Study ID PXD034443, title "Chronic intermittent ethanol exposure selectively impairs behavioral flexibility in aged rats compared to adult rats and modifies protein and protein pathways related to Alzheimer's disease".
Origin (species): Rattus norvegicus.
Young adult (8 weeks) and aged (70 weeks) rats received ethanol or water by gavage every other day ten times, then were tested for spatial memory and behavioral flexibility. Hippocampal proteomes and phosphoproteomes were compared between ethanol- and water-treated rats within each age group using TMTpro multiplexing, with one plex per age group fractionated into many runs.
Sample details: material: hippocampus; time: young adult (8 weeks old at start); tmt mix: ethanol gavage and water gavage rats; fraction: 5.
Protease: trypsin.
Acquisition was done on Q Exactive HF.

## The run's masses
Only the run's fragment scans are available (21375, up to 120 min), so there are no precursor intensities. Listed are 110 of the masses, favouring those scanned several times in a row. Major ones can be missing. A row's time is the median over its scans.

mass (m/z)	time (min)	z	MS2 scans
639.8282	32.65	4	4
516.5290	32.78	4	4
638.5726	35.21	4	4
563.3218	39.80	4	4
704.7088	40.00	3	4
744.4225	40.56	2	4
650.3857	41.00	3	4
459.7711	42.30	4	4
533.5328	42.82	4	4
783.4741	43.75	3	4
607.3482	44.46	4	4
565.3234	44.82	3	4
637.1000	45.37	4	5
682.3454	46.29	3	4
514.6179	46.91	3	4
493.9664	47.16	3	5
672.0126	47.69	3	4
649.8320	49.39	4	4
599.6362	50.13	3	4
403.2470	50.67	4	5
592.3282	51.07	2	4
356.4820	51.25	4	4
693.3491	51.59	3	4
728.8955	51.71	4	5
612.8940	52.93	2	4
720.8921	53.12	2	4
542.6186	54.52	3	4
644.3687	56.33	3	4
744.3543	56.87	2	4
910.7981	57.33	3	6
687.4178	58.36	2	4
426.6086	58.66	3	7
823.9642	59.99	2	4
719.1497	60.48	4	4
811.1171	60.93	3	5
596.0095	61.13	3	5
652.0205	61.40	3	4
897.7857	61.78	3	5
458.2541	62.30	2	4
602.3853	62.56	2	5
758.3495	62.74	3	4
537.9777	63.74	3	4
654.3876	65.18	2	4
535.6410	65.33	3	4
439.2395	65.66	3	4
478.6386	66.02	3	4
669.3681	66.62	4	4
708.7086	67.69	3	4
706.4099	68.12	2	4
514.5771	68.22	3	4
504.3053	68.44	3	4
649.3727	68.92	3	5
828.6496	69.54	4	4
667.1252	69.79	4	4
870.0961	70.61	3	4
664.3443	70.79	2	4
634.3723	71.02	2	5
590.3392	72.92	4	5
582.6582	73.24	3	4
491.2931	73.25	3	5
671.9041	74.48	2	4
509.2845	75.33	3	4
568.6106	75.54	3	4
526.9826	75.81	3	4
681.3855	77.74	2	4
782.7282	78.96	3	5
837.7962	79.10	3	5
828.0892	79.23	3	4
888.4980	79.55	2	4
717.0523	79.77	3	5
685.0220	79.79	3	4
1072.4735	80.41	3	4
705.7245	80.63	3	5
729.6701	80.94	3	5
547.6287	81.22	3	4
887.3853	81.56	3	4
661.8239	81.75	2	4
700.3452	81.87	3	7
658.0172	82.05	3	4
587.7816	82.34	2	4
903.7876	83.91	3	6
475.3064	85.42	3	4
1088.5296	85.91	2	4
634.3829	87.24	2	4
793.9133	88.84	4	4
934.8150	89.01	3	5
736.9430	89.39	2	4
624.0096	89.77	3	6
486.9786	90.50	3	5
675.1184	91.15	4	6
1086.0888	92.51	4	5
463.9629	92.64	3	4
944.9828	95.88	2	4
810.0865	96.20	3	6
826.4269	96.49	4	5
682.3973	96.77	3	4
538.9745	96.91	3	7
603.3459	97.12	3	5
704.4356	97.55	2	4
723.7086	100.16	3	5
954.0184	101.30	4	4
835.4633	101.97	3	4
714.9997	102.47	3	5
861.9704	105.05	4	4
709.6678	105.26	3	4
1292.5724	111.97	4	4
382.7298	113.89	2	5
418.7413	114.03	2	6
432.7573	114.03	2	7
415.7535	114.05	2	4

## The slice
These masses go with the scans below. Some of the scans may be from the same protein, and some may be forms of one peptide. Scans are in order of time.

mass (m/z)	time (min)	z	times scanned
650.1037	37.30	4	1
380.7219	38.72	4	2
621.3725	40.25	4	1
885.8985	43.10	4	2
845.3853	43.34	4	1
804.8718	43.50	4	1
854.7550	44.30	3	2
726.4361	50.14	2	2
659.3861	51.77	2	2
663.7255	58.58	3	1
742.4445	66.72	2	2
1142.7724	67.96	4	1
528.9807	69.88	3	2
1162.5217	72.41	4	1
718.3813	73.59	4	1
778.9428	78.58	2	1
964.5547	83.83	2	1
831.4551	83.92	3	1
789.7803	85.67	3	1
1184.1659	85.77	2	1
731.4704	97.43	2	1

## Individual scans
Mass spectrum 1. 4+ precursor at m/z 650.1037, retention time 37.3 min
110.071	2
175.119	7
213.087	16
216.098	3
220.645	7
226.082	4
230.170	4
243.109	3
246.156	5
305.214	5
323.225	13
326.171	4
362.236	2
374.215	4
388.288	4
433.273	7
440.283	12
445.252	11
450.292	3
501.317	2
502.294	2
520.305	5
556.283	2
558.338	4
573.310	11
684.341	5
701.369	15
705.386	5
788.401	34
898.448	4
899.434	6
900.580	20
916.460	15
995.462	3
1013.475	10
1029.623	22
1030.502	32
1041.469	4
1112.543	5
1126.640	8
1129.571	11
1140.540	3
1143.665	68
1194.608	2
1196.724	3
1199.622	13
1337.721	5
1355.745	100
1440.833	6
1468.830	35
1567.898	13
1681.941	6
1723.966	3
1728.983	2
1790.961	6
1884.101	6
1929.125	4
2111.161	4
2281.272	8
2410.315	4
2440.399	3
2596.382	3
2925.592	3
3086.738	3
Fragment assignments:
| m/z | ion |
|---|---|
| 175.119 | y1 |
| 246.156 | y2 |
| 374.215 | y3 |
| 445.252 | y4 |
| 573.310 | y5 |
| 701.369 | y6 |
| 788.401 | y7 |
| 916.460 | y8 |
| 1030.502 | y9 |
| 1129.571 | y10 |
| 900.580 | b2 |
| 1029.623 | b3 |
| 1143.665 | b4 |
| 1355.745 | b6 |
| 1468.830 | b7 |
| 1567.898 | b8 |
| 1681.941 | b9 |
| 556.283 | y5-NH3 |
| 684.341 | y6-NH3 |
| 898.448 | y8-H2O |
| 899.434 | y8-NH3 |
| 1013.475 | y9-NH3 |
| 1112.543 | y10-NH3 |
| 1126.640 | b4-NH3 |
| 440.283 | a1 |
| 1440.833 | a7 |
| 213.087 | int(PD) |
| 216.098 | int(QS) |
| 243.109 | int(NQ) |
| 326.171 | int(PDI) |
| 305.214 | cleaved tag |
Best candidate: (+304.21)-YK(+304.21)ENPDIVNQSQQAQAR, probability 99%
From: E3 ubiquitin-protein ligase ARIH2 (Arih2, A0A8I6A0Y1)

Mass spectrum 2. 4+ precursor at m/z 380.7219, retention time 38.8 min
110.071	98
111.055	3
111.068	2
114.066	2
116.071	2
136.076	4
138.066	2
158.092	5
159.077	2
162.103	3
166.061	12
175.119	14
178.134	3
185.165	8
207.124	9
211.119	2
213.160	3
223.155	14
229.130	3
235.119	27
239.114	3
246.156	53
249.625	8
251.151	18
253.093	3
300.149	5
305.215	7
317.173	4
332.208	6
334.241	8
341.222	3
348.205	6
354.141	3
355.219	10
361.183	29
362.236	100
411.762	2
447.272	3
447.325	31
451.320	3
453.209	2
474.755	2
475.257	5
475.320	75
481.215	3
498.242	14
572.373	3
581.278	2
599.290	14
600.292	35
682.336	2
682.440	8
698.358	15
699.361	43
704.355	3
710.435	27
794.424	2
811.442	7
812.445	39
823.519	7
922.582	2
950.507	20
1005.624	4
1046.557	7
Fragment assignments:
| m/z | ion |
|---|---|
| 175.119 | y1 |
| 246.156 | y2 |
| 361.183 | y3 |
| 498.242 | y4 |
| 249.625 | y4++ |
| 599.290 | y5 |
| 300.149 | y5++ |
| 698.358 | y6 |
| 811.442 | y7 |
| 474.755 | y8++ |
| 362.236 | b1 |
| 475.320 | b2 |
| 572.373 | b3 |
| 355.219 | b4++ |
| 411.762 | b5++ |
| 158.092 | y1-NH3 |
| 229.130 | y2-NH3 |
| 481.215 | y4-NH3 |
| 581.278 | y5-H2O |
| 334.241 | a1 |
| 447.325 | a2 |
| 185.165 | int(LV-CO) |
| 207.124 | int(PH-CO) |
| 211.119 | int(TH-CO) |
| 213.160 | int(LV) |
| 223.155 | int(HL-CO) |
| 235.119 | int(PH) |
| 239.114 | int(TH) |
| 251.151 | int(HL) |
| 253.093 | int(HD) |
| 348.205 | int(IPH) |
| 354.141 | int(THD) |
| 447.272 | int(PHLV) |
| 453.209 | int(VTHD) |
| 110.071 | immonium H |
| 305.215 | cleaved tag |
Best candidate: (+304.21)-GIPHLVTHDAR, probability 99%
From: Small ribosomal subunit protein eS4 (Rps4x, P62703)

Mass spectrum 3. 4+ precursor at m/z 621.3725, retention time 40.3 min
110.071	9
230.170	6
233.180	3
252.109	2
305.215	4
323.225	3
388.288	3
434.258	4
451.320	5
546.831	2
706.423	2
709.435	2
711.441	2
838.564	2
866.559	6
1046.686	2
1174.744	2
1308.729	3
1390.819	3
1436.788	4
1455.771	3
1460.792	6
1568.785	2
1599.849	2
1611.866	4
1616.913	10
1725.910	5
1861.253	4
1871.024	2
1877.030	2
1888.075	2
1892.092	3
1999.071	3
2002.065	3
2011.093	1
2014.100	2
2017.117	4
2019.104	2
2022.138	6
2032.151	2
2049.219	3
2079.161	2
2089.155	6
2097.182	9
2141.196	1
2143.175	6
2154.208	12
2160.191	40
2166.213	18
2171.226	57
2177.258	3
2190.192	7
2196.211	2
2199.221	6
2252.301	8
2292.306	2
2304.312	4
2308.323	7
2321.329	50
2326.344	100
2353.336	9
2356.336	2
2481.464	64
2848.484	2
Fragment assignments:
| m/z | ion |
|---|---|
| 451.320 | y1 |
| 1046.686 | y3 |
| 1174.744 | y4 |
| 1390.819 | y6 |
| 1616.913 | y8 |
| 2049.219 | y9 |
| 434.258 | b1 |
| 866.559 | b2 |
| 546.831 | b4++ |
| 1308.729 | b6 |
| 1436.788 | b7 |
| 1599.849 | b8 |
| 2032.151 | b9 |
| 838.564 | a2 |
| 305.215 | cleaved tag |
Best candidate: (+304.21)-EK(+304.21)PESEQYK(+304.21)K(+304.21), probability 90%
From: Arf-GAP with GTPase, ANK repeat and PH domain-containing protein 2 (Agap2, Q8CGU4)

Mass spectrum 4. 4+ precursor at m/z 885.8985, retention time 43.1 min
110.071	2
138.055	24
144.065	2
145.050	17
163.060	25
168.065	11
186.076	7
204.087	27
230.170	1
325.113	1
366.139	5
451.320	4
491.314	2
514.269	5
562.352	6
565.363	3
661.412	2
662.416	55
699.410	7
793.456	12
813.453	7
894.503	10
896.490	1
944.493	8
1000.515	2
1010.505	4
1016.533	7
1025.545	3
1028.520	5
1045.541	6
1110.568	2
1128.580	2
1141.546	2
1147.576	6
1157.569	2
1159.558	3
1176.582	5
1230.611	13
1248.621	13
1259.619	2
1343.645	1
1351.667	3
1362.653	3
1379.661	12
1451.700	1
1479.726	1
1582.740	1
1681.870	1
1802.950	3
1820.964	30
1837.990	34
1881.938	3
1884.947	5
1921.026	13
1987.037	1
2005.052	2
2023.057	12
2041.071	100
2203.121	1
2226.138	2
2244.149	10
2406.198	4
Fragment assignments:
| m/z | ion |
|---|---|
| 451.320 | y1 |
| 565.363 | y2 |
| 662.416 | y3 |
| 793.456 | y4 |
| 894.503 | y5 |
| 1025.545 | y6 |
| 491.314 | b2 |
| 562.352 | b3 |
| 699.410 | b4 |
| 813.453 | b5 |
| 944.493 | b6 |
| 1045.541 | b7 |
| 1176.582 | b8 |
| 1259.619 | y8-NH3 |
| 1028.520 | b7-NH3 |
| 514.269 | b7-H2O++ |
| 1159.558 | b8-NH3 |
| 138.055 | oxonium HexNAc fragment |
| 144.065 | oxonium HexNAc fragment |
| 168.065 | oxonium HexNAc-2H2O |
| 186.076 | oxonium HexNAc-H2O |
| 204.087 | oxonium HexNAc |
| 366.139 | oxonium HexHexNAc |
| 1837.990 | Y0 |
| 2041.071 | Y1 |
| 2244.149 | Y2 |
| 2406.198 | Y3 |
| 110.071 | immonium H |
Best candidate: (+304.21)-SVAHN(+1702.58)MTMPNK(+304.21), probability 90%
From: Gamma-aminobutyric acid receptor subunit alpha-1 (Gabra1, P62813) (or a close relative)

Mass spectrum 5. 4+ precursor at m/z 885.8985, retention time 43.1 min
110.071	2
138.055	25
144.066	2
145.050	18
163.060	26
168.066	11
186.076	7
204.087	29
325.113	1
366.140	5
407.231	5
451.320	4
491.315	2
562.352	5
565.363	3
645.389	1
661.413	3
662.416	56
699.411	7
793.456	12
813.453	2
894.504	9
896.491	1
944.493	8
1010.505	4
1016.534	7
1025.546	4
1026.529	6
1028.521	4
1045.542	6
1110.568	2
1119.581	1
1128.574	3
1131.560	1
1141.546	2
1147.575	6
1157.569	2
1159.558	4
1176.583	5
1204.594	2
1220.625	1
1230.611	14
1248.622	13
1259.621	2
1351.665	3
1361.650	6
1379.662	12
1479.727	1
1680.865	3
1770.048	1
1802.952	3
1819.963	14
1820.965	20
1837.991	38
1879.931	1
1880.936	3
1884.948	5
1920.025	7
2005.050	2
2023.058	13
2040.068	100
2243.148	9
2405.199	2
Fragment assignments: none
Best candidate: no peptide assigned

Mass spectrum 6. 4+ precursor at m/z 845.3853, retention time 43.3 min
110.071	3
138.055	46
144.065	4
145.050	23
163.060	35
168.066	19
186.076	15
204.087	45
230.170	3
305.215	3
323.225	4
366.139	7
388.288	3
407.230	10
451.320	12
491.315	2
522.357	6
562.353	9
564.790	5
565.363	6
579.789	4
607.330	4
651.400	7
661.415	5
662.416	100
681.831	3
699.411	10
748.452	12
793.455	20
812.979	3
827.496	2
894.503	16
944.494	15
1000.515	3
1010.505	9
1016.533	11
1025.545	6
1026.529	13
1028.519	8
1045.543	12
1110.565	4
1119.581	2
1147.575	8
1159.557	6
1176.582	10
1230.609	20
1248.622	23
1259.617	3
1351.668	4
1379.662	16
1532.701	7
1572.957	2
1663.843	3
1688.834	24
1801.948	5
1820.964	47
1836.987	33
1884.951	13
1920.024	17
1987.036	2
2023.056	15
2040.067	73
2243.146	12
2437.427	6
Fragment assignments: none
Best candidate: unidentified

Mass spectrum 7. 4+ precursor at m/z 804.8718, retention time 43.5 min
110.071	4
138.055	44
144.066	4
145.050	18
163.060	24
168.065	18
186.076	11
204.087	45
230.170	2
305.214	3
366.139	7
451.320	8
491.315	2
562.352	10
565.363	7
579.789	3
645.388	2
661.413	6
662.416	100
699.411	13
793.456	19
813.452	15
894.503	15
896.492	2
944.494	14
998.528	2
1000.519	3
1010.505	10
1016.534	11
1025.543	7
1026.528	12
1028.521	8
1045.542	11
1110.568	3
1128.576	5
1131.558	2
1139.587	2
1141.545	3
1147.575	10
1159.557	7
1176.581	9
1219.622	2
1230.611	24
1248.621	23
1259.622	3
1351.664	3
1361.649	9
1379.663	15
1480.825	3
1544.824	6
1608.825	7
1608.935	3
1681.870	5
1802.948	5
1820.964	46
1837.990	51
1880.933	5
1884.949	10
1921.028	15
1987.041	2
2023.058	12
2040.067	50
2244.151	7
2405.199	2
Fragment assignments:
| m/z | ion |
|---|---|
| 451.320 | y1 |
| 565.363 | y2 |
| 662.416 | y3 |
| 793.456 | y4 |
| 894.503 | y5 |
| 1025.543 | y6 |
| 1139.587 | y7 |
| 491.315 | b2 |
| 562.352 | b3 |
| 699.411 | b4 |
| 813.452 | b5 |
| 944.494 | b6 |
| 1045.542 | b7 |
| 1176.581 | b8 |
| 645.388 | y3-NH3 |
| 1259.622 | y8-NH3 |
| 1028.521 | b7-NH3 |
| 1159.557 | b8-NH3 |
| 579.789 | b8-H2O++ |
| 138.055 | oxonium HexNAc fragment |
| 144.066 | oxonium HexNAc fragment |
| 168.065 | oxonium HexNAc-2H2O |
| 186.076 | oxonium HexNAc-H2O |
| 204.087 | oxonium HexNAc |
| 366.139 | oxonium HexHexNAc |
| 1837.990 | Y0 |
| 2244.151 | Y2 |
| 110.071 | immonium H |
| 305.214 | cleaved tag |
Best candidate: (+304.21)-SVAHN(+1378.48)MTMPNK(+304.21), probability 90%
From: Gamma-aminobutyric acid receptor subunit alpha-1 (Gabra1, P62813) (or a close relative)

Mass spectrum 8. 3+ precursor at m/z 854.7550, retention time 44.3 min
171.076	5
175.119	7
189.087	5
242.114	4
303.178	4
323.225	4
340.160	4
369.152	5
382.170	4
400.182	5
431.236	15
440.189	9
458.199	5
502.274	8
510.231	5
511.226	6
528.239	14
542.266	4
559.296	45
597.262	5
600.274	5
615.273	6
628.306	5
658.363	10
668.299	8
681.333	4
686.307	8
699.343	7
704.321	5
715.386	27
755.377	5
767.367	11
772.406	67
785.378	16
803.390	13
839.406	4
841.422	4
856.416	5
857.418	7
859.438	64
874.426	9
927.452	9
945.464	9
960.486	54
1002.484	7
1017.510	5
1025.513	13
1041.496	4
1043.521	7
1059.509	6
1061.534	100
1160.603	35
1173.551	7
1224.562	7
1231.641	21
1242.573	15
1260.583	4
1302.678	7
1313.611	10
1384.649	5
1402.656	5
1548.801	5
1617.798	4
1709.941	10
Fragment assignments:
| m/z | ion |
|---|---|
| 175.119 | y1 |
| 303.178 | y3 |
| 431.236 | y5 |
| 502.274 | y6 |
| 559.296 | y7 |
| 658.363 | y8 |
| 715.386 | y9 |
| 772.406 | y10 |
| 859.438 | y11 |
| 960.486 | y12 |
| 1061.534 | y13 |
| 1160.603 | y14 |
| 1231.641 | y15 |
| 1302.678 | y16 |
| 1617.798 | y21 |
| 189.087 | b2 |
| 704.321 | b9 |
| 803.390 | b10 |
| 874.426 | b11 |
| 945.464 | b12 |
| 1002.484 | b13 |
| 1059.509 | b14 |
| 1173.551 | b16 |
| 1260.583 | b17 |
| 1402.656 | b19 |
| 542.266 | y7-NH3 |
| 755.377 | y10-NH3 |
| 841.422 | y11-H2O |
| 1043.521 | y13-H2O |
| 171.076 | b2-H2O |
| 242.114 | b3-H2O |
| 400.182 | b5-H2O |
| 528.239 | b7-H2O |
| 615.273 | b8-H2O |
| 686.307 | b9-H2O |
| 785.378 | b10-H2O |
| 856.416 | b11-H2O |
| 927.452 | b12-H2O |
| 1041.496 | b14-H2O |
| 1242.573 | b17-H2O |
| 1313.611 | b18-H2O |
| 1384.649 | b19-H2O |
Best candidate: STAGTGASAVAAGGGGSAAVTTSGGVGAGAGAR, probability 99%
From: Arf-GAP with GTPase, ANK repeat and PH domain-containing protein 2 (Agap2, Q8CGU4)

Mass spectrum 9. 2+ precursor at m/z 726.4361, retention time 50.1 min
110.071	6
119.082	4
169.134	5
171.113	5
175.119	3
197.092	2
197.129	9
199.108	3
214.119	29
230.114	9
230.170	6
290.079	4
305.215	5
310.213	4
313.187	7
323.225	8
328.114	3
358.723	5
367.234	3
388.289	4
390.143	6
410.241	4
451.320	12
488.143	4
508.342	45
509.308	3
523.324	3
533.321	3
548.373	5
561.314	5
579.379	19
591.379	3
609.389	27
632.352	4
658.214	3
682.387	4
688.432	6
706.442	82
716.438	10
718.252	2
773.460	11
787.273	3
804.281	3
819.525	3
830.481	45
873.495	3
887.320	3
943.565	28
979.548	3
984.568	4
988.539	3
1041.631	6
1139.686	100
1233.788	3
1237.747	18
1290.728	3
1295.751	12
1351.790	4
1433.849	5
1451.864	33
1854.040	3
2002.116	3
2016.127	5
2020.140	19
Fragment assignments:
| m/z | ion |
|---|---|
| 451.320 | y1 |
| 508.342 | y2 |
| 579.379 | y3 |
| 716.438 | y4 |
| 773.460 | y5 |
| 830.481 | y6 |
| 943.565 | y7 |
| 1139.686 | y9 |
| 214.119 | b2 |
| 313.187 | b3 |
| 410.241 | b4 |
| 509.308 | b5 |
| 873.495 | b9 |
| 197.092 | b2-NH3 |
| 1451.864 | prec |
| 169.134 | int(VP-CO) |
| 171.113 | int(IG) |
| 197.129 | int(VP) |
| 310.213 | int(PVI) |
| 367.234 | int(PVIG) |
| 561.314 | int(PVIGGH) |
| 110.071 | immonium H |
| 305.215 | cleaved tag |
Best candidate: VNVPVIGGHAGK(+304.21), probability 99%
From: Malate dehydrogenase, mitochondrial (Mdh2, P04636)

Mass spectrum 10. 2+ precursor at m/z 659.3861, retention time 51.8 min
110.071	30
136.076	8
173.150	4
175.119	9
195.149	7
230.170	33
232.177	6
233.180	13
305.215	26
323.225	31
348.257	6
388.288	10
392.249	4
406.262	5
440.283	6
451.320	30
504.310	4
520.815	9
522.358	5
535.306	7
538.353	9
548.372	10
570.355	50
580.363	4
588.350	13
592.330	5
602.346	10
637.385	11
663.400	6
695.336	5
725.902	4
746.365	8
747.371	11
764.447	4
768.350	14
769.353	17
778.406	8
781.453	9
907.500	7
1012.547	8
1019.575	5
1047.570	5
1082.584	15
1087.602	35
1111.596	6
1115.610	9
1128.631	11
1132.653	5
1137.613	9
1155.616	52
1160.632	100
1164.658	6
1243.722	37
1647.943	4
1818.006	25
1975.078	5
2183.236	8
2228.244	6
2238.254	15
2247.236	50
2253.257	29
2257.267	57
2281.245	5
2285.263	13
Fragment assignments: none
Best candidate: none found

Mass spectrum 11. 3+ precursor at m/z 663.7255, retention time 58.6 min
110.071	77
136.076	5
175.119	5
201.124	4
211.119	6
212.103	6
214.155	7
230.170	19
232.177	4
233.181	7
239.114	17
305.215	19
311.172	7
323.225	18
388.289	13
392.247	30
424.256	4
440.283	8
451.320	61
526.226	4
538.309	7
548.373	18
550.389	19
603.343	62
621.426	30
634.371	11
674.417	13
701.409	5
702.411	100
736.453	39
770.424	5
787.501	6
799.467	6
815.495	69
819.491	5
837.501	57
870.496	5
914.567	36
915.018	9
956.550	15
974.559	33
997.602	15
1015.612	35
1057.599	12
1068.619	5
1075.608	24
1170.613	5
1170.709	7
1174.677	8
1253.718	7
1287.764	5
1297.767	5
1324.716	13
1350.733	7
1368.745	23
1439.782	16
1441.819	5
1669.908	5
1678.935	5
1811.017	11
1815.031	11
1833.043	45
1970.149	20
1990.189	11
Fragment assignments:
| m/z | ion |
|---|---|
| 451.320 | y1 |
| 550.389 | y2 |
| 621.426 | y3 |
| 736.453 | y4 |
| 837.501 | y5 |
| 974.559 | y6 |
| 1075.608 | y7 |
| 538.309 | y7++ |
| 1174.677 | y8 |
| 1287.764 | y9 |
| 799.467 | y12++ |
| 392.247 | b1 |
| 603.343 | b3 |
| 702.411 | b4 |
| 815.495 | b5 |
| 914.567 | b6 |
| 1015.612 | b7 |
| 1253.718 | b9 |
| 1368.745 | b10 |
| 1439.782 | b11 |
| 819.491 | y5-H2O |
| 956.550 | y6-H2O |
| 1057.599 | y7-H2O |
| 997.602 | b7-H2O |
| 1350.733 | b10-H2O |
| 674.417 | a4 |
| 787.501 | a5 |
| 201.124 | int(VT) |
| 211.119 | int(TH-CO) |
| 212.103 | int(PN) |
| 239.114 | int(TH) |
| 311.172 | int(PNV) |
| 424.256 | int(PNVL) |
| 110.071 | immonium H |
| 305.215 | cleaved tag |
Best candidate: (+304.21)-SPNVLVTHTDAVK(+304.21), probability 99%
From: Mitogen-activated protein kinase kinase kinase 13 (Map3k13, F7FMK8)

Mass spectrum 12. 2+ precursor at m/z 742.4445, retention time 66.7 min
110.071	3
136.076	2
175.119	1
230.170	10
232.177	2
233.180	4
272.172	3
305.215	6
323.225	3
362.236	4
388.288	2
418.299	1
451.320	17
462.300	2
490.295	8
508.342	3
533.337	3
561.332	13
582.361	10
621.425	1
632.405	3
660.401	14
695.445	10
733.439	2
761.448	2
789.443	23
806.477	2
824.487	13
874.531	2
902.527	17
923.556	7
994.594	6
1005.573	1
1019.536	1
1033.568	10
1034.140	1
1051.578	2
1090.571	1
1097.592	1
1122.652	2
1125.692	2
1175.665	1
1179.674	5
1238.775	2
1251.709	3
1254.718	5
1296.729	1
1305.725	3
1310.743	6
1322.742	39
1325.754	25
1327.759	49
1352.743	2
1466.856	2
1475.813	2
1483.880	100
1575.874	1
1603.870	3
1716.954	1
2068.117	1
Fragment assignments:
| m/z | ion |
|---|---|
| 451.320 | y1 |
| 582.361 | y2 |
| 695.445 | y3 |
| 824.487 | y4 |
| 923.556 | y5 |
| 994.594 | y6 |
| 1122.652 | y7 |
| 362.236 | b1 |
| 490.295 | b2 |
| 561.332 | b3 |
| 660.401 | b4 |
| 789.443 | b5 |
| 902.527 | b6 |
| 1033.568 | b7 |
| 806.477 | y4-H2O |
| 462.300 | a2 |
| 533.337 | a3 |
| 632.405 | a4 |
| 761.448 | a5 |
| 874.531 | a6 |
| 1005.573 | a7 |
| 733.439 | prec-H2O++ |
| 1483.880 | prec |
| 305.215 | cleaved tag |
Best candidate: (+304.21)-GQAVELMK(+304.21), probability 99%
From: Protein phosphatase 1E (Ppm1e, Q80Z30)

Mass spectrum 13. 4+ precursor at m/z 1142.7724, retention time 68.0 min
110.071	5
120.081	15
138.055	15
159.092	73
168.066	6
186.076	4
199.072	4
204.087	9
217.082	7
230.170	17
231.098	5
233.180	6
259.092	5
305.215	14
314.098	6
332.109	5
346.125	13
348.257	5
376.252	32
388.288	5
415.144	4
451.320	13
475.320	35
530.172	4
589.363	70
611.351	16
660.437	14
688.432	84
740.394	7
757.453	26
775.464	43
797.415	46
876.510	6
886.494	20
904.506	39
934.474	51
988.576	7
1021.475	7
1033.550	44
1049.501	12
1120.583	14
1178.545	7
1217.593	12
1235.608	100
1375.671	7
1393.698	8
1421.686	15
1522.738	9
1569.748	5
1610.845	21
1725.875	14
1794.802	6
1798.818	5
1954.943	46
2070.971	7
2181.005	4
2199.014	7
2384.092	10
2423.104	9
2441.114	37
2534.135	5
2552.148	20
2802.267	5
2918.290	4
Fragment assignments:
| m/z | ion |
|---|---|
| 451.320 | y1 |
| 611.351 | y2 |
| 740.394 | y3 |
| 797.415 | y4 |
| 934.474 | y5 |
| 1049.501 | y6 |
| 1178.545 | y7 |
| 1610.845 | y8 |
| 1725.875 | y9 |
| 1954.943 | y12 |
| 2199.014 | y14 |
| 2384.092 | y16 |
| 2441.114 | y17 |
| 376.252 | b1 |
| 475.320 | b2 |
| 589.363 | b3 |
| 688.432 | b4 |
| 775.464 | b5 |
| 904.506 | b6 |
| 1033.550 | b7 |
| 1120.583 | b8 |
| 1235.608 | b9 |
| 1421.686 | b10 |
| 1522.738 | b11 |
| 2181.005 | y14-H2O |
| 2423.104 | y17-H2O |
| 2552.148 | y18-NH3 |
| 757.453 | b5-H2O |
| 886.494 | b6-H2O |
| 1217.593 | b9-H2O |
| 348.257 | a1 |
| 660.437 | a4 |
| 876.510 | a6 |
| 1393.698 | a10 |
| 199.072 | int(SE-H2O) |
| 217.082 | int(SE) |
| 231.098 | int(TE) |
| 259.092 | int(EE) |
| 314.098 | int(ESD-H2O) |
| 332.109 | int(ESD) |
| 346.125 | int(SEE) |
| 110.071 | immonium H |
| 120.081 | immonium F |
| 159.092 | immonium W |
| 305.215 | cleaved tag |
Best candidate: (+304.21)-AVNVSEESDWTENSFQGGQEDGGDDK(+304.21)EN(+0.98)HGEC(+57.02)K(+304.21), probability 99%
From: Protein phosphatase 1E (Ppm1e, Q80Z30)

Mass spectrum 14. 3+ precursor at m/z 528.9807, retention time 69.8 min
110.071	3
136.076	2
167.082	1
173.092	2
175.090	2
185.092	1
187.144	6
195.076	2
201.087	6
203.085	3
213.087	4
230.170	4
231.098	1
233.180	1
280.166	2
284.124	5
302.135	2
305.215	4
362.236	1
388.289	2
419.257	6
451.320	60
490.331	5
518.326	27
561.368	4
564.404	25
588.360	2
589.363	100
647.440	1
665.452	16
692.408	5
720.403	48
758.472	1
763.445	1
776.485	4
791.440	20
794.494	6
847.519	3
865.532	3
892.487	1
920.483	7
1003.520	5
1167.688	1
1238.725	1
Fragment assignments:
| m/z | ion |
|---|---|
| 451.320 | y1 |
| 564.404 | y2 |
| 665.452 | y3 |
| 794.494 | y4 |
| 865.532 | y5 |
| 362.236 | b1 |
| 419.257 | b2 |
| 518.326 | b3 |
| 589.363 | b4 |
| 720.403 | b5 |
| 791.440 | b6 |
| 920.483 | b7 |
| 647.440 | y3-H2O |
| 776.485 | y4-H2O |
| 847.519 | y5-H2O |
| 1003.520 | b8-H2O |
| 490.331 | a3 |
| 561.368 | a4 |
| 692.408 | a5 |
| 763.445 | a6 |
| 892.487 | a7 |
| 173.092 | int(AE-CO) |
| 175.090 | int(AM-CO) |
| 201.087 | int(AE) |
| 203.085 | int(AM) |
| 213.087 | int(ET-H2O) |
| 231.098 | int(ET) |
| 284.124 | int(AET-H2O) |
| 302.135 | int(AET) |
| 305.215 | cleaved tag |
Best candidate: (+304.21)-GGVAMAETLK(+304.21), probability 99%
From: Ran GTPase-activating protein 1 (Rangap1, A0A0G2K5R3)

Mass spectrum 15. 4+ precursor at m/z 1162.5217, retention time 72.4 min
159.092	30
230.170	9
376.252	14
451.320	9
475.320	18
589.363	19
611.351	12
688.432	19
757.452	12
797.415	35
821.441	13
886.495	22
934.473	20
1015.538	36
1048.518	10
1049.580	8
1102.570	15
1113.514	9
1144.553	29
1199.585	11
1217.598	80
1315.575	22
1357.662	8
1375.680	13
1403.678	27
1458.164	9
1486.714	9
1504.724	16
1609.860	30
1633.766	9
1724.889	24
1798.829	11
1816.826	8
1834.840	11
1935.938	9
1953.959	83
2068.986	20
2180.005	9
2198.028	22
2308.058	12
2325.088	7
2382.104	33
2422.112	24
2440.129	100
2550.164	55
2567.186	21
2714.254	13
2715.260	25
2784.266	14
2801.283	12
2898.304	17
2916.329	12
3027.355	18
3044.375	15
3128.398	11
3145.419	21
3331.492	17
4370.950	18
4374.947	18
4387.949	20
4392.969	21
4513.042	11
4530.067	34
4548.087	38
Compared with scan 13, this peptide measures about 79.00 Da heavier. Shared peaks include that scan's b1, b2, b3, b4, y1, y2, y4 and y5.
Fragment assignments:
| m/z | ion |
|---|---|
| 451.320 | y1 |
| 611.351 | y2 |
| 797.415 | y4 |
| 934.473 | y5 |
| 1048.518 | y6 |
| 1609.860 | y8 |
| 1724.889 | y9 |
| 1953.959 | y12 |
| 2068.986 | y13 |
| 2198.028 | y14 |
| 2440.129 | y17 |
| 2715.260 | y19 |
| 2916.329 | y21 |
| 376.252 | b1 |
| 475.320 | b2 |
| 589.363 | b3 |
| 688.432 | b4 |
| 1113.514 | b7 |
| 1315.575 | b9 |
| 1935.938 | y12-H2O |
| 2180.005 | y14-H2O |
| 2308.058 | y15-H2O |
| 2422.112 | y17-H2O |
| 2550.164 | y18-H2O |
| 2784.266 | y20-H2O |
| 2898.304 | y21-H2O |
| 3027.355 | y22-H2O |
| 3128.398 | y23-H2O |
| 757.452 | b5-H3PO4 |
| 886.495 | b6-H3PO4 |
| 1015.538 | b7-H3PO4 |
| 1102.570 | b8-H3PO4 |
| 1217.598 | b9-H3PO4 |
| 1403.678 | b10-H3PO4 |
| 1504.724 | b11-H3PO4 |
| 1633.766 | b12-H3PO4 |
| 1834.840 | b14-H3PO4 |
| 159.092 | immonium W |
Best candidate: (+304.21)-AVNVS(+79.97)EESDWTENSFQGGQEDGGDDK(+304.21)ENHGEC(+57.02)K(+304.21), probability 99%
From: Protein phosphatase 1E (Ppm1e, Q80Z30)

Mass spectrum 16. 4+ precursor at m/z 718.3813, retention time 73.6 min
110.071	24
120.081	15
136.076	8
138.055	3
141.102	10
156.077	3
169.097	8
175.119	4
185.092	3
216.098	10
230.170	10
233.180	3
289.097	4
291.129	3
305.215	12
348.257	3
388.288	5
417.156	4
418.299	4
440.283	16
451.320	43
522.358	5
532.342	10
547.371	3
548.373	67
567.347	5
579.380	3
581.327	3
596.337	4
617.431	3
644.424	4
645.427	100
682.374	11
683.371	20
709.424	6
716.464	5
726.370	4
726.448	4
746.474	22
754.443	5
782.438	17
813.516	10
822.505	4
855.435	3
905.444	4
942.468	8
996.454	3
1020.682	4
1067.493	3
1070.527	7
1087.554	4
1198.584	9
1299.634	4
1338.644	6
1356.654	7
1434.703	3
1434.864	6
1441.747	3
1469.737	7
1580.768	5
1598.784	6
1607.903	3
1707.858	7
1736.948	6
Fragment assignments:
| m/z | ion |
|---|---|
| 451.320 | y1 |
| 548.373 | y2 |
| 645.427 | y3 |
| 716.464 | y4 |
| 813.516 | y5 |
| 683.371 | b3 |
| 782.438 | b4 |
| 942.468 | b5 |
| 1070.527 | b6 |
| 1198.584 | b7 |
| 1299.634 | b8 |
| 1356.654 | b9 |
| 1469.737 | b10 |
| 1598.784 | b11 |
| 1338.644 | b9-H2O |
| 1580.768 | b11-H2O |
| 754.443 | a4 |
| 1441.747 | a10 |
| 141.102 | int(PA-CO) |
| 169.097 | int(PA) |
| 216.098 | int(SQ) |
| 289.097 | int(C(+57.02)Q) |
| 417.156 | int(C(+57.02)QQ) |
| 136.076 | immonium Y |
| 305.215 | cleaved tag |
Best candidate: (+304.21)-SQYVC(+57.02)QQTGLEMSQLPAPPK(+304.21), probability 99%
From: MICOS complex subunit MIC13 (Micos13, M0R719)

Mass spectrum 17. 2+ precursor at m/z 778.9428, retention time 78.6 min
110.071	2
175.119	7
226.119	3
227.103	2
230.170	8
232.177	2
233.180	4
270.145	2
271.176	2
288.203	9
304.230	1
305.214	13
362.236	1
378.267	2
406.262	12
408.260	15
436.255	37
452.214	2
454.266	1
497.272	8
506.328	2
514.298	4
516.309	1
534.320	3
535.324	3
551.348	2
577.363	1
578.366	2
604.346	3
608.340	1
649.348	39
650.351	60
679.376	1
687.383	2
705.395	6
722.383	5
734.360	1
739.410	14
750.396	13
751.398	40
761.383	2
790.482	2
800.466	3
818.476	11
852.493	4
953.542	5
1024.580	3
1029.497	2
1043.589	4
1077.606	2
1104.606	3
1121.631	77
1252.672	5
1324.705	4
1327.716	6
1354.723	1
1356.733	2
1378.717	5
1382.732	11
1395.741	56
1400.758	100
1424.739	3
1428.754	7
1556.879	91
Fragment assignments:
| m/z | ion |
|---|---|
| 175.119 | y1 |
| 288.203 | y2 |
| 514.298 | y4 |
| 739.410 | y6 |
| 852.493 | y7 |
| 953.542 | y8 |
| 1024.580 | y9 |
| 1121.631 | y10 |
| 436.255 | b1 |
| 604.346 | b3 |
| 705.395 | b4 |
| 818.476 | b5 |
| 1043.589 | b7 |
| 271.176 | y2-NH3 |
| 497.272 | y4-NH3 |
| 722.383 | y6-NH3 |
| 1104.606 | y10-NH3 |
| 687.383 | b4-H2O |
| 800.466 | b5-H2O |
| 408.260 | a1 |
| 790.482 | a5 |
| 1556.879 | prec |
| 270.145 | int(PAT) |
| 452.214 | int(PQPE) |
| 608.340 | int(PATLPQ) |
| 305.214 | cleaved tag |
Best candidate: (+304.21)-MPATLPQPELR, probability 99%
From: Anoctamin (Ano10, A0ABK0LE79)

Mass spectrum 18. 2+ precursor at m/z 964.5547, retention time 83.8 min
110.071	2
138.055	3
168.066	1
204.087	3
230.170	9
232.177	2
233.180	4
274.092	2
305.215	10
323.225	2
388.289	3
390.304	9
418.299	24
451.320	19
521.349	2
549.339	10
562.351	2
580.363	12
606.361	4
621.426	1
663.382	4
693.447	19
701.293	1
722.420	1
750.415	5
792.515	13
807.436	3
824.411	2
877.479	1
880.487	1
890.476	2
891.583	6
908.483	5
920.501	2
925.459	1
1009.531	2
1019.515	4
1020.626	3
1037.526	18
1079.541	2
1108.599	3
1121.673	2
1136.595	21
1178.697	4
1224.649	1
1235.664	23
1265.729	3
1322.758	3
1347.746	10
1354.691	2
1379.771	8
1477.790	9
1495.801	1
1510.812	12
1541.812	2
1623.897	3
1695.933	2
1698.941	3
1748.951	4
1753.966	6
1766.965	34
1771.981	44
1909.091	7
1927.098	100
Fragment assignments:
| m/z | ion |
|---|---|
| 451.320 | y1 |
| 580.363 | y2 |
| 693.447 | y3 |
| 792.515 | y4 |
| 891.583 | y5 |
| 1020.626 | y6 |
| 1121.673 | y7 |
| 1178.697 | y8 |
| 1265.729 | y9 |
| 1322.758 | y10 |
| 1379.771 | y11 |
| 1510.812 | y12 |
| 418.299 | b1 |
| 549.339 | b2 |
| 606.361 | b3 |
| 663.382 | b4 |
| 750.415 | b5 |
| 807.436 | b6 |
| 908.483 | b7 |
| 1037.526 | b8 |
| 1136.595 | b9 |
| 1235.664 | b10 |
| 1477.790 | b12 |
| 562.351 | y2-H2O |
| 890.476 | b7-H2O |
| 1019.515 | b8-H2O |
| 390.304 | a1 |
| 521.349 | a2 |
| 722.420 | a5 |
| 880.487 | a7 |
| 1009.531 | a8 |
| 1108.599 | a9 |
| 305.215 | cleaved tag |
Best candidate: (+304.21)-IMGGSGTEVVLEK(+304.21), probability 99%
From: Leucine zipper protein 1 (Luzp1, Q9ESV1)

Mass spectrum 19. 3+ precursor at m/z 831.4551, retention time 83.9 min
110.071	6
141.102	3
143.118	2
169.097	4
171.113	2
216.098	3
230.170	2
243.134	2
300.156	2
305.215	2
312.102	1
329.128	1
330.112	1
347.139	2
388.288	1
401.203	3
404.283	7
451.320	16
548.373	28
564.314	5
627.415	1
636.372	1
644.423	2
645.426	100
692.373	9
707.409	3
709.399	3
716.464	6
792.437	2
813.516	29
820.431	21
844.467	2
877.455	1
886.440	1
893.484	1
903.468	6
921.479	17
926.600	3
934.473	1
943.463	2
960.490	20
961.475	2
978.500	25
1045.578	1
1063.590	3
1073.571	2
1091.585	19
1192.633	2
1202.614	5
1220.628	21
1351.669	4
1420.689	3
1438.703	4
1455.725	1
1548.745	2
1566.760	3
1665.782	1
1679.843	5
Relative to scan 16, this peptide measures about 378.15 Da lighter. Shared peaks include that scan's y1, y2, y3, y4 and y5. Shifted by that mass: that scan's b4 to 404.283 (b1 here), b5 to 564.314 (b2 here), b6 to 692.373 (b3 here), b7 to 820.431 (b4 here), b8 to 921.479 (b5 here).
Fragment assignments:
| m/z | ion |
|---|---|
| 451.320 | y1 |
| 548.373 | y2 |
| 645.426 | y3 |
| 716.464 | y4 |
| 813.516 | y5 |
| 926.600 | y6 |
| 404.283 | b1 |
| 564.314 | b2 |
| 692.373 | b3 |
| 820.431 | b4 |
| 921.479 | b5 |
| 978.500 | b6 |
| 1091.585 | b7 |
| 1220.628 | b8 |
| 1351.669 | b9 |
| 1438.703 | b10 |
| 1566.760 | b11 |
| 1679.843 | b12 |
| 627.415 | y3-H2O |
| 903.468 | b5-H2O |
| 960.490 | b6-H2O |
| 961.475 | b6-NH3 |
| 1073.571 | b7-H2O |
| 1202.614 | b8-H2O |
| 1420.689 | b10-H2O |
| 1548.745 | b11-H2O |
| 792.437 | a4 |
| 893.484 | a5 |
| 1063.590 | a7 |
| 1192.633 | a8 |
| 141.102 | int(PA-CO) |
| 143.118 | int(GL-CO) |
| 169.097 | int(PA) |
| 171.113 | int(GL) |
| 216.098 | int(SQ) |
| 243.134 | int(LE) |
| 300.156 | int(GLE) |
| 329.128 | int(MSQ-H2O) |
| 347.139 | int(MSQ) |
| 401.203 | int(TGLE) |
| 305.215 | cleaved tag |
Best candidate: (+304.21)-VC(+57.02)QQTGLEMSQLPAPPK(+304.21), probability 99%
From: MICOS complex subunit MIC13 (Micos13, M0R719)

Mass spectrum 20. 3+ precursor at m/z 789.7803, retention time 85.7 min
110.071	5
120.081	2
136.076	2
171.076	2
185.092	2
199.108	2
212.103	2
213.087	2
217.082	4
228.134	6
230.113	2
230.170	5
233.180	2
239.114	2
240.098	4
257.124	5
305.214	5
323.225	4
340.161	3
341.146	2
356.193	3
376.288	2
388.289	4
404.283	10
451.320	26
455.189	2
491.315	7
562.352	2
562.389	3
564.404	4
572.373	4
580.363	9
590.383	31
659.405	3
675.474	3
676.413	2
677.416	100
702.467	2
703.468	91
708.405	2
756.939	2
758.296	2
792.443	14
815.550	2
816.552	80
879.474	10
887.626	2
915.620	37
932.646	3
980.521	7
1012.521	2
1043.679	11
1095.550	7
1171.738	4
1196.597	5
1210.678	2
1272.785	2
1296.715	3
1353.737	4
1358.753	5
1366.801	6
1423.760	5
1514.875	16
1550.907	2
Fragment assignments:
| m/z | ion |
|---|---|
| 451.320 | y1 |
| 580.363 | y2 |
| 677.416 | y3 |
| 792.443 | y4 |
| 879.474 | y5 |
| 980.521 | y6 |
| 1095.550 | y7 |
| 1196.597 | y8 |
| 404.283 | b1 |
| 491.315 | b2 |
| 590.383 | b3 |
| 703.468 | b4 |
| 816.552 | b5 |
| 915.620 | b6 |
| 1043.679 | b7 |
| 1171.738 | b8 |
| 1272.785 | b9 |
| 562.352 | y2-H2O |
| 659.405 | y3-H2O |
| 572.373 | b3-H2O |
| 376.288 | a1 |
| 562.389 | a3 |
| 675.474 | a4 |
| 887.626 | a6 |
| 185.092 | int(DP-CO) |
| 212.103 | int(QT-H2O) |
| 213.087 | int(DP) |
| 217.082 | int(TD) |
| 228.134 | int(VQ) |
| 230.113 | int(QT) |
| 257.124 | int(QQ) |
| 356.193 | int(VQQ) |
| 305.214 | cleaved tag |
Best candidate: (+304.21)-VSVLIVQQTDTSDPEK(+304.21), probability 99%
From: Ran GTPase-activating protein 1 (Rangap1, A0A0G2K5R3)

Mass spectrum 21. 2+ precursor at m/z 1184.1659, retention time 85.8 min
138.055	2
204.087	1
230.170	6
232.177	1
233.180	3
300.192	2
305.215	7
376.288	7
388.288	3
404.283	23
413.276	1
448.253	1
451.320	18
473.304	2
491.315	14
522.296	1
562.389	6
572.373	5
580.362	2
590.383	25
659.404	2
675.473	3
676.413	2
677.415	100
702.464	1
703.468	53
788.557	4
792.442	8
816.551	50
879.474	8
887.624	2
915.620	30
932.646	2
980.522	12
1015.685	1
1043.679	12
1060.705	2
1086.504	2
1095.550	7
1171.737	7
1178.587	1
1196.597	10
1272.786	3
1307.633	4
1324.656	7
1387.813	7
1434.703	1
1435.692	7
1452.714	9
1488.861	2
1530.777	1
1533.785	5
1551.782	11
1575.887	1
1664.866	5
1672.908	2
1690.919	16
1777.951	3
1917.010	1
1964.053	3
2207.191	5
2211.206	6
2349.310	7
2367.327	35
The same neutral mass as scan 20, at another charge and at about the same time. Shared peaks include scan 20's y1, y2, y3, y4, y5, y6, y7 and y8.
Fragment assignments:
| m/z | ion |
|---|---|
| 451.320 | y1 |
| 580.362 | y2 |
| 677.415 | y3 |
| 792.442 | y4 |
| 879.474 | y5 |
| 980.522 | y6 |
| 1095.550 | y7 |
| 1196.597 | y8 |
| 1324.656 | y9 |
| 1452.714 | y10 |
| 1551.782 | y11 |
| 1664.866 | y12 |
| 1777.951 | y13 |
| 1964.053 | y15 |
| 404.283 | b1 |
| 491.315 | b2 |
| 590.383 | b3 |
| 703.468 | b4 |
| 816.551 | b5 |
| 915.620 | b6 |
| 1043.679 | b7 |
| 1171.737 | b8 |
| 1272.786 | b9 |
| 1387.813 | b10 |
| 1488.861 | b11 |
| 1575.887 | b12 |
| 1690.919 | b13 |
| 1917.010 | b15 |
| 659.404 | y3-H2O |
| 1178.587 | y8-H2O |
| 1307.633 | y9-NH3 |
| 1434.703 | y10-H2O |
| 1435.692 | y10-NH3 |
| 1533.785 | y11-H2O |
| 473.304 | b2-H2O |
| 572.373 | b3-H2O |
| 1672.908 | b13-H2O |
| 376.288 | a1 |
| 562.389 | a3 |
| 675.473 | a4 |
| 788.557 | a5 |
| 887.624 | a6 |
| 1015.685 | a7 |
| 2367.327 | prec |
| 300.192 | int(SVL) |
| 413.276 | int(SVLI) |
| 305.215 | cleaved tag |
Best candidate: (+304.21)-VSVLIVQQTDTSDPEK(+304.21), probability 99%
From: Ran GTPase-activating protein 1 (Rangap1, A0A0G2K5R3)

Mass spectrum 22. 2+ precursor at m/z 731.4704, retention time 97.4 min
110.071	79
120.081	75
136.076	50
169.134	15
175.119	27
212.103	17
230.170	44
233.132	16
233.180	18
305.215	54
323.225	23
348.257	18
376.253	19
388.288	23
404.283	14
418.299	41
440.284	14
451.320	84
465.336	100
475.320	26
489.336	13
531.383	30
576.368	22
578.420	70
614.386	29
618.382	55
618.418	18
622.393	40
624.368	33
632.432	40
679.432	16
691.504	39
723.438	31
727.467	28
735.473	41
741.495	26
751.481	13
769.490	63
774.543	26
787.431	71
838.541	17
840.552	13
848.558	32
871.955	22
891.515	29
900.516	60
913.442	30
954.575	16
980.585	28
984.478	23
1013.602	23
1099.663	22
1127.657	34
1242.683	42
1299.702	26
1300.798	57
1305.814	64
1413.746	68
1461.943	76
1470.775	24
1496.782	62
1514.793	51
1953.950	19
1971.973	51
Fragment assignments:
| m/z | ion |
|---|---|
| 451.320 | y1 |
| 614.386 | y2 |
| 727.467 | y3 |
| 840.552 | y4 |
| 475.320 | b2 |
| 622.393 | b3 |
| 735.473 | b4 |
| 848.558 | b5 |
| 1461.943 | prec |
| 120.081 | immonium F |
| 136.076 | immonium Y |
| 305.215 | cleaved tag |
Best candidate: (+304.21)-GLFILYK(+304.21), probability 50% or (+304.21)-GIFLLYK(+304.21), probability 50%
I/L variants: identical fragment masses.
From: Voltage-dependent L-type calcium channel subunit alpha-1D (Cacna1d, P27732)

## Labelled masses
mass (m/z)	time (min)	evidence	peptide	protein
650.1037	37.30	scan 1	(+304.21)-YK(+304.21)ENPDIVNQSQQAQAR	Arih2
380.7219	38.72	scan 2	(+304.21)-GIPHLVTHDAR	Rps4x
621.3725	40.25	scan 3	(+304.21)-EK(+304.21)PESEQYK(+304.21)K(+304.21)	Agap2
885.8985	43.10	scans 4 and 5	(+304.21)-SVAHN(+1702.58)MTMPNK(+304.21)	Gabra1 (or a close relative)
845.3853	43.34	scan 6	not assigned	-
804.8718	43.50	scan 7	(+304.21)-SVAHN(+1378.48)MTMPNK(+304.21)	Gabra1 (or a close relative)
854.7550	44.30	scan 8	STAGTGASAVAAGGGGSAAVTTSGGVGAGAGAR	Agap2
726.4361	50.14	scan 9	VNVPVIGGHAGK(+304.21)	Mdh2
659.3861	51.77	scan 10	not assigned	-
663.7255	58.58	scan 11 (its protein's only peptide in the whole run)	(+304.21)-SPNVLVTHTDAVK(+304.21)	Map3k13 (rests on one peptide)
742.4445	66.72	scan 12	(+304.21)-GQAVELMK(+304.21)	Ppm1e
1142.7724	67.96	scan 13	(+304.21)-AVNVSEESDWTENSFQGGQEDGGDDK(+304.21)EN(+0.98)HGEC(+57.02)K(+304.21)	Ppm1e
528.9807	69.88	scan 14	(+304.21)-GGVAMAETLK(+304.21)	Rangap1
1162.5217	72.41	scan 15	(+304.21)-AVNVS(+79.97)EESDWTENSFQGGQEDGGDDK(+304.21)ENHGEC(+57.02)K(+304.21)	Ppm1e
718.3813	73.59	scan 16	(+304.21)-SQYVC(+57.02)QQTGLEMSQLPAPPK(+304.21)	Micos13
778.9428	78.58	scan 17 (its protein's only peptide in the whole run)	(+304.21)-MPATLPQPELR	Ano10 (rests on one peptide)
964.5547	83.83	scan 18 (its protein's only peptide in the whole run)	(+304.21)-IMGGSGTEVVLEK(+304.21)	Luzp1 (rests on one peptide)
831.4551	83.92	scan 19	(+304.21)-VC(+57.02)QQTGLEMSQLPAPPK(+304.21)	Micos13
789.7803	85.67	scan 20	(+304.21)-VSVLIVQQTDTSDPEK(+304.21)	Rangap1
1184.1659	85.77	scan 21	(+304.21)-VSVLIVQQTDTSDPEK(+304.21)	Rangap1
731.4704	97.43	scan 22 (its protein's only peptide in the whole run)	(+304.21)-GLFILYK(+304.21) (I or L uncertain)	Cacna1d (rests on one peptide)

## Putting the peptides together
- Scans 3 and 8: 2 peptides of Arf-GAP with GTPase, ANK repeat and PH domain-containing protein 2 (Agap2, Q8CGU4). These scans cover residues 226-258 and 429-438 of its 1186 residues.
- Scans 12, 13 and 15: 2 peptides of Protein phosphatase 1E (Ppm1e, Q80Z30). These scans cover residues 355-362 and 491-523 of its 750 residues.
- Scans 14, 20 and 21: 2 peptides of Ran GTPase-activating protein 1 (Rangap1, A0A0G2K5R3). These scans cover residues 300-309 and 500-515 of its 634 residues.
- Scans 16 and 19: 2 peptides of MICOS complex subunit MIC13 (Micos13, M0R719). These scans cover residues 56-75 of its 119 residues.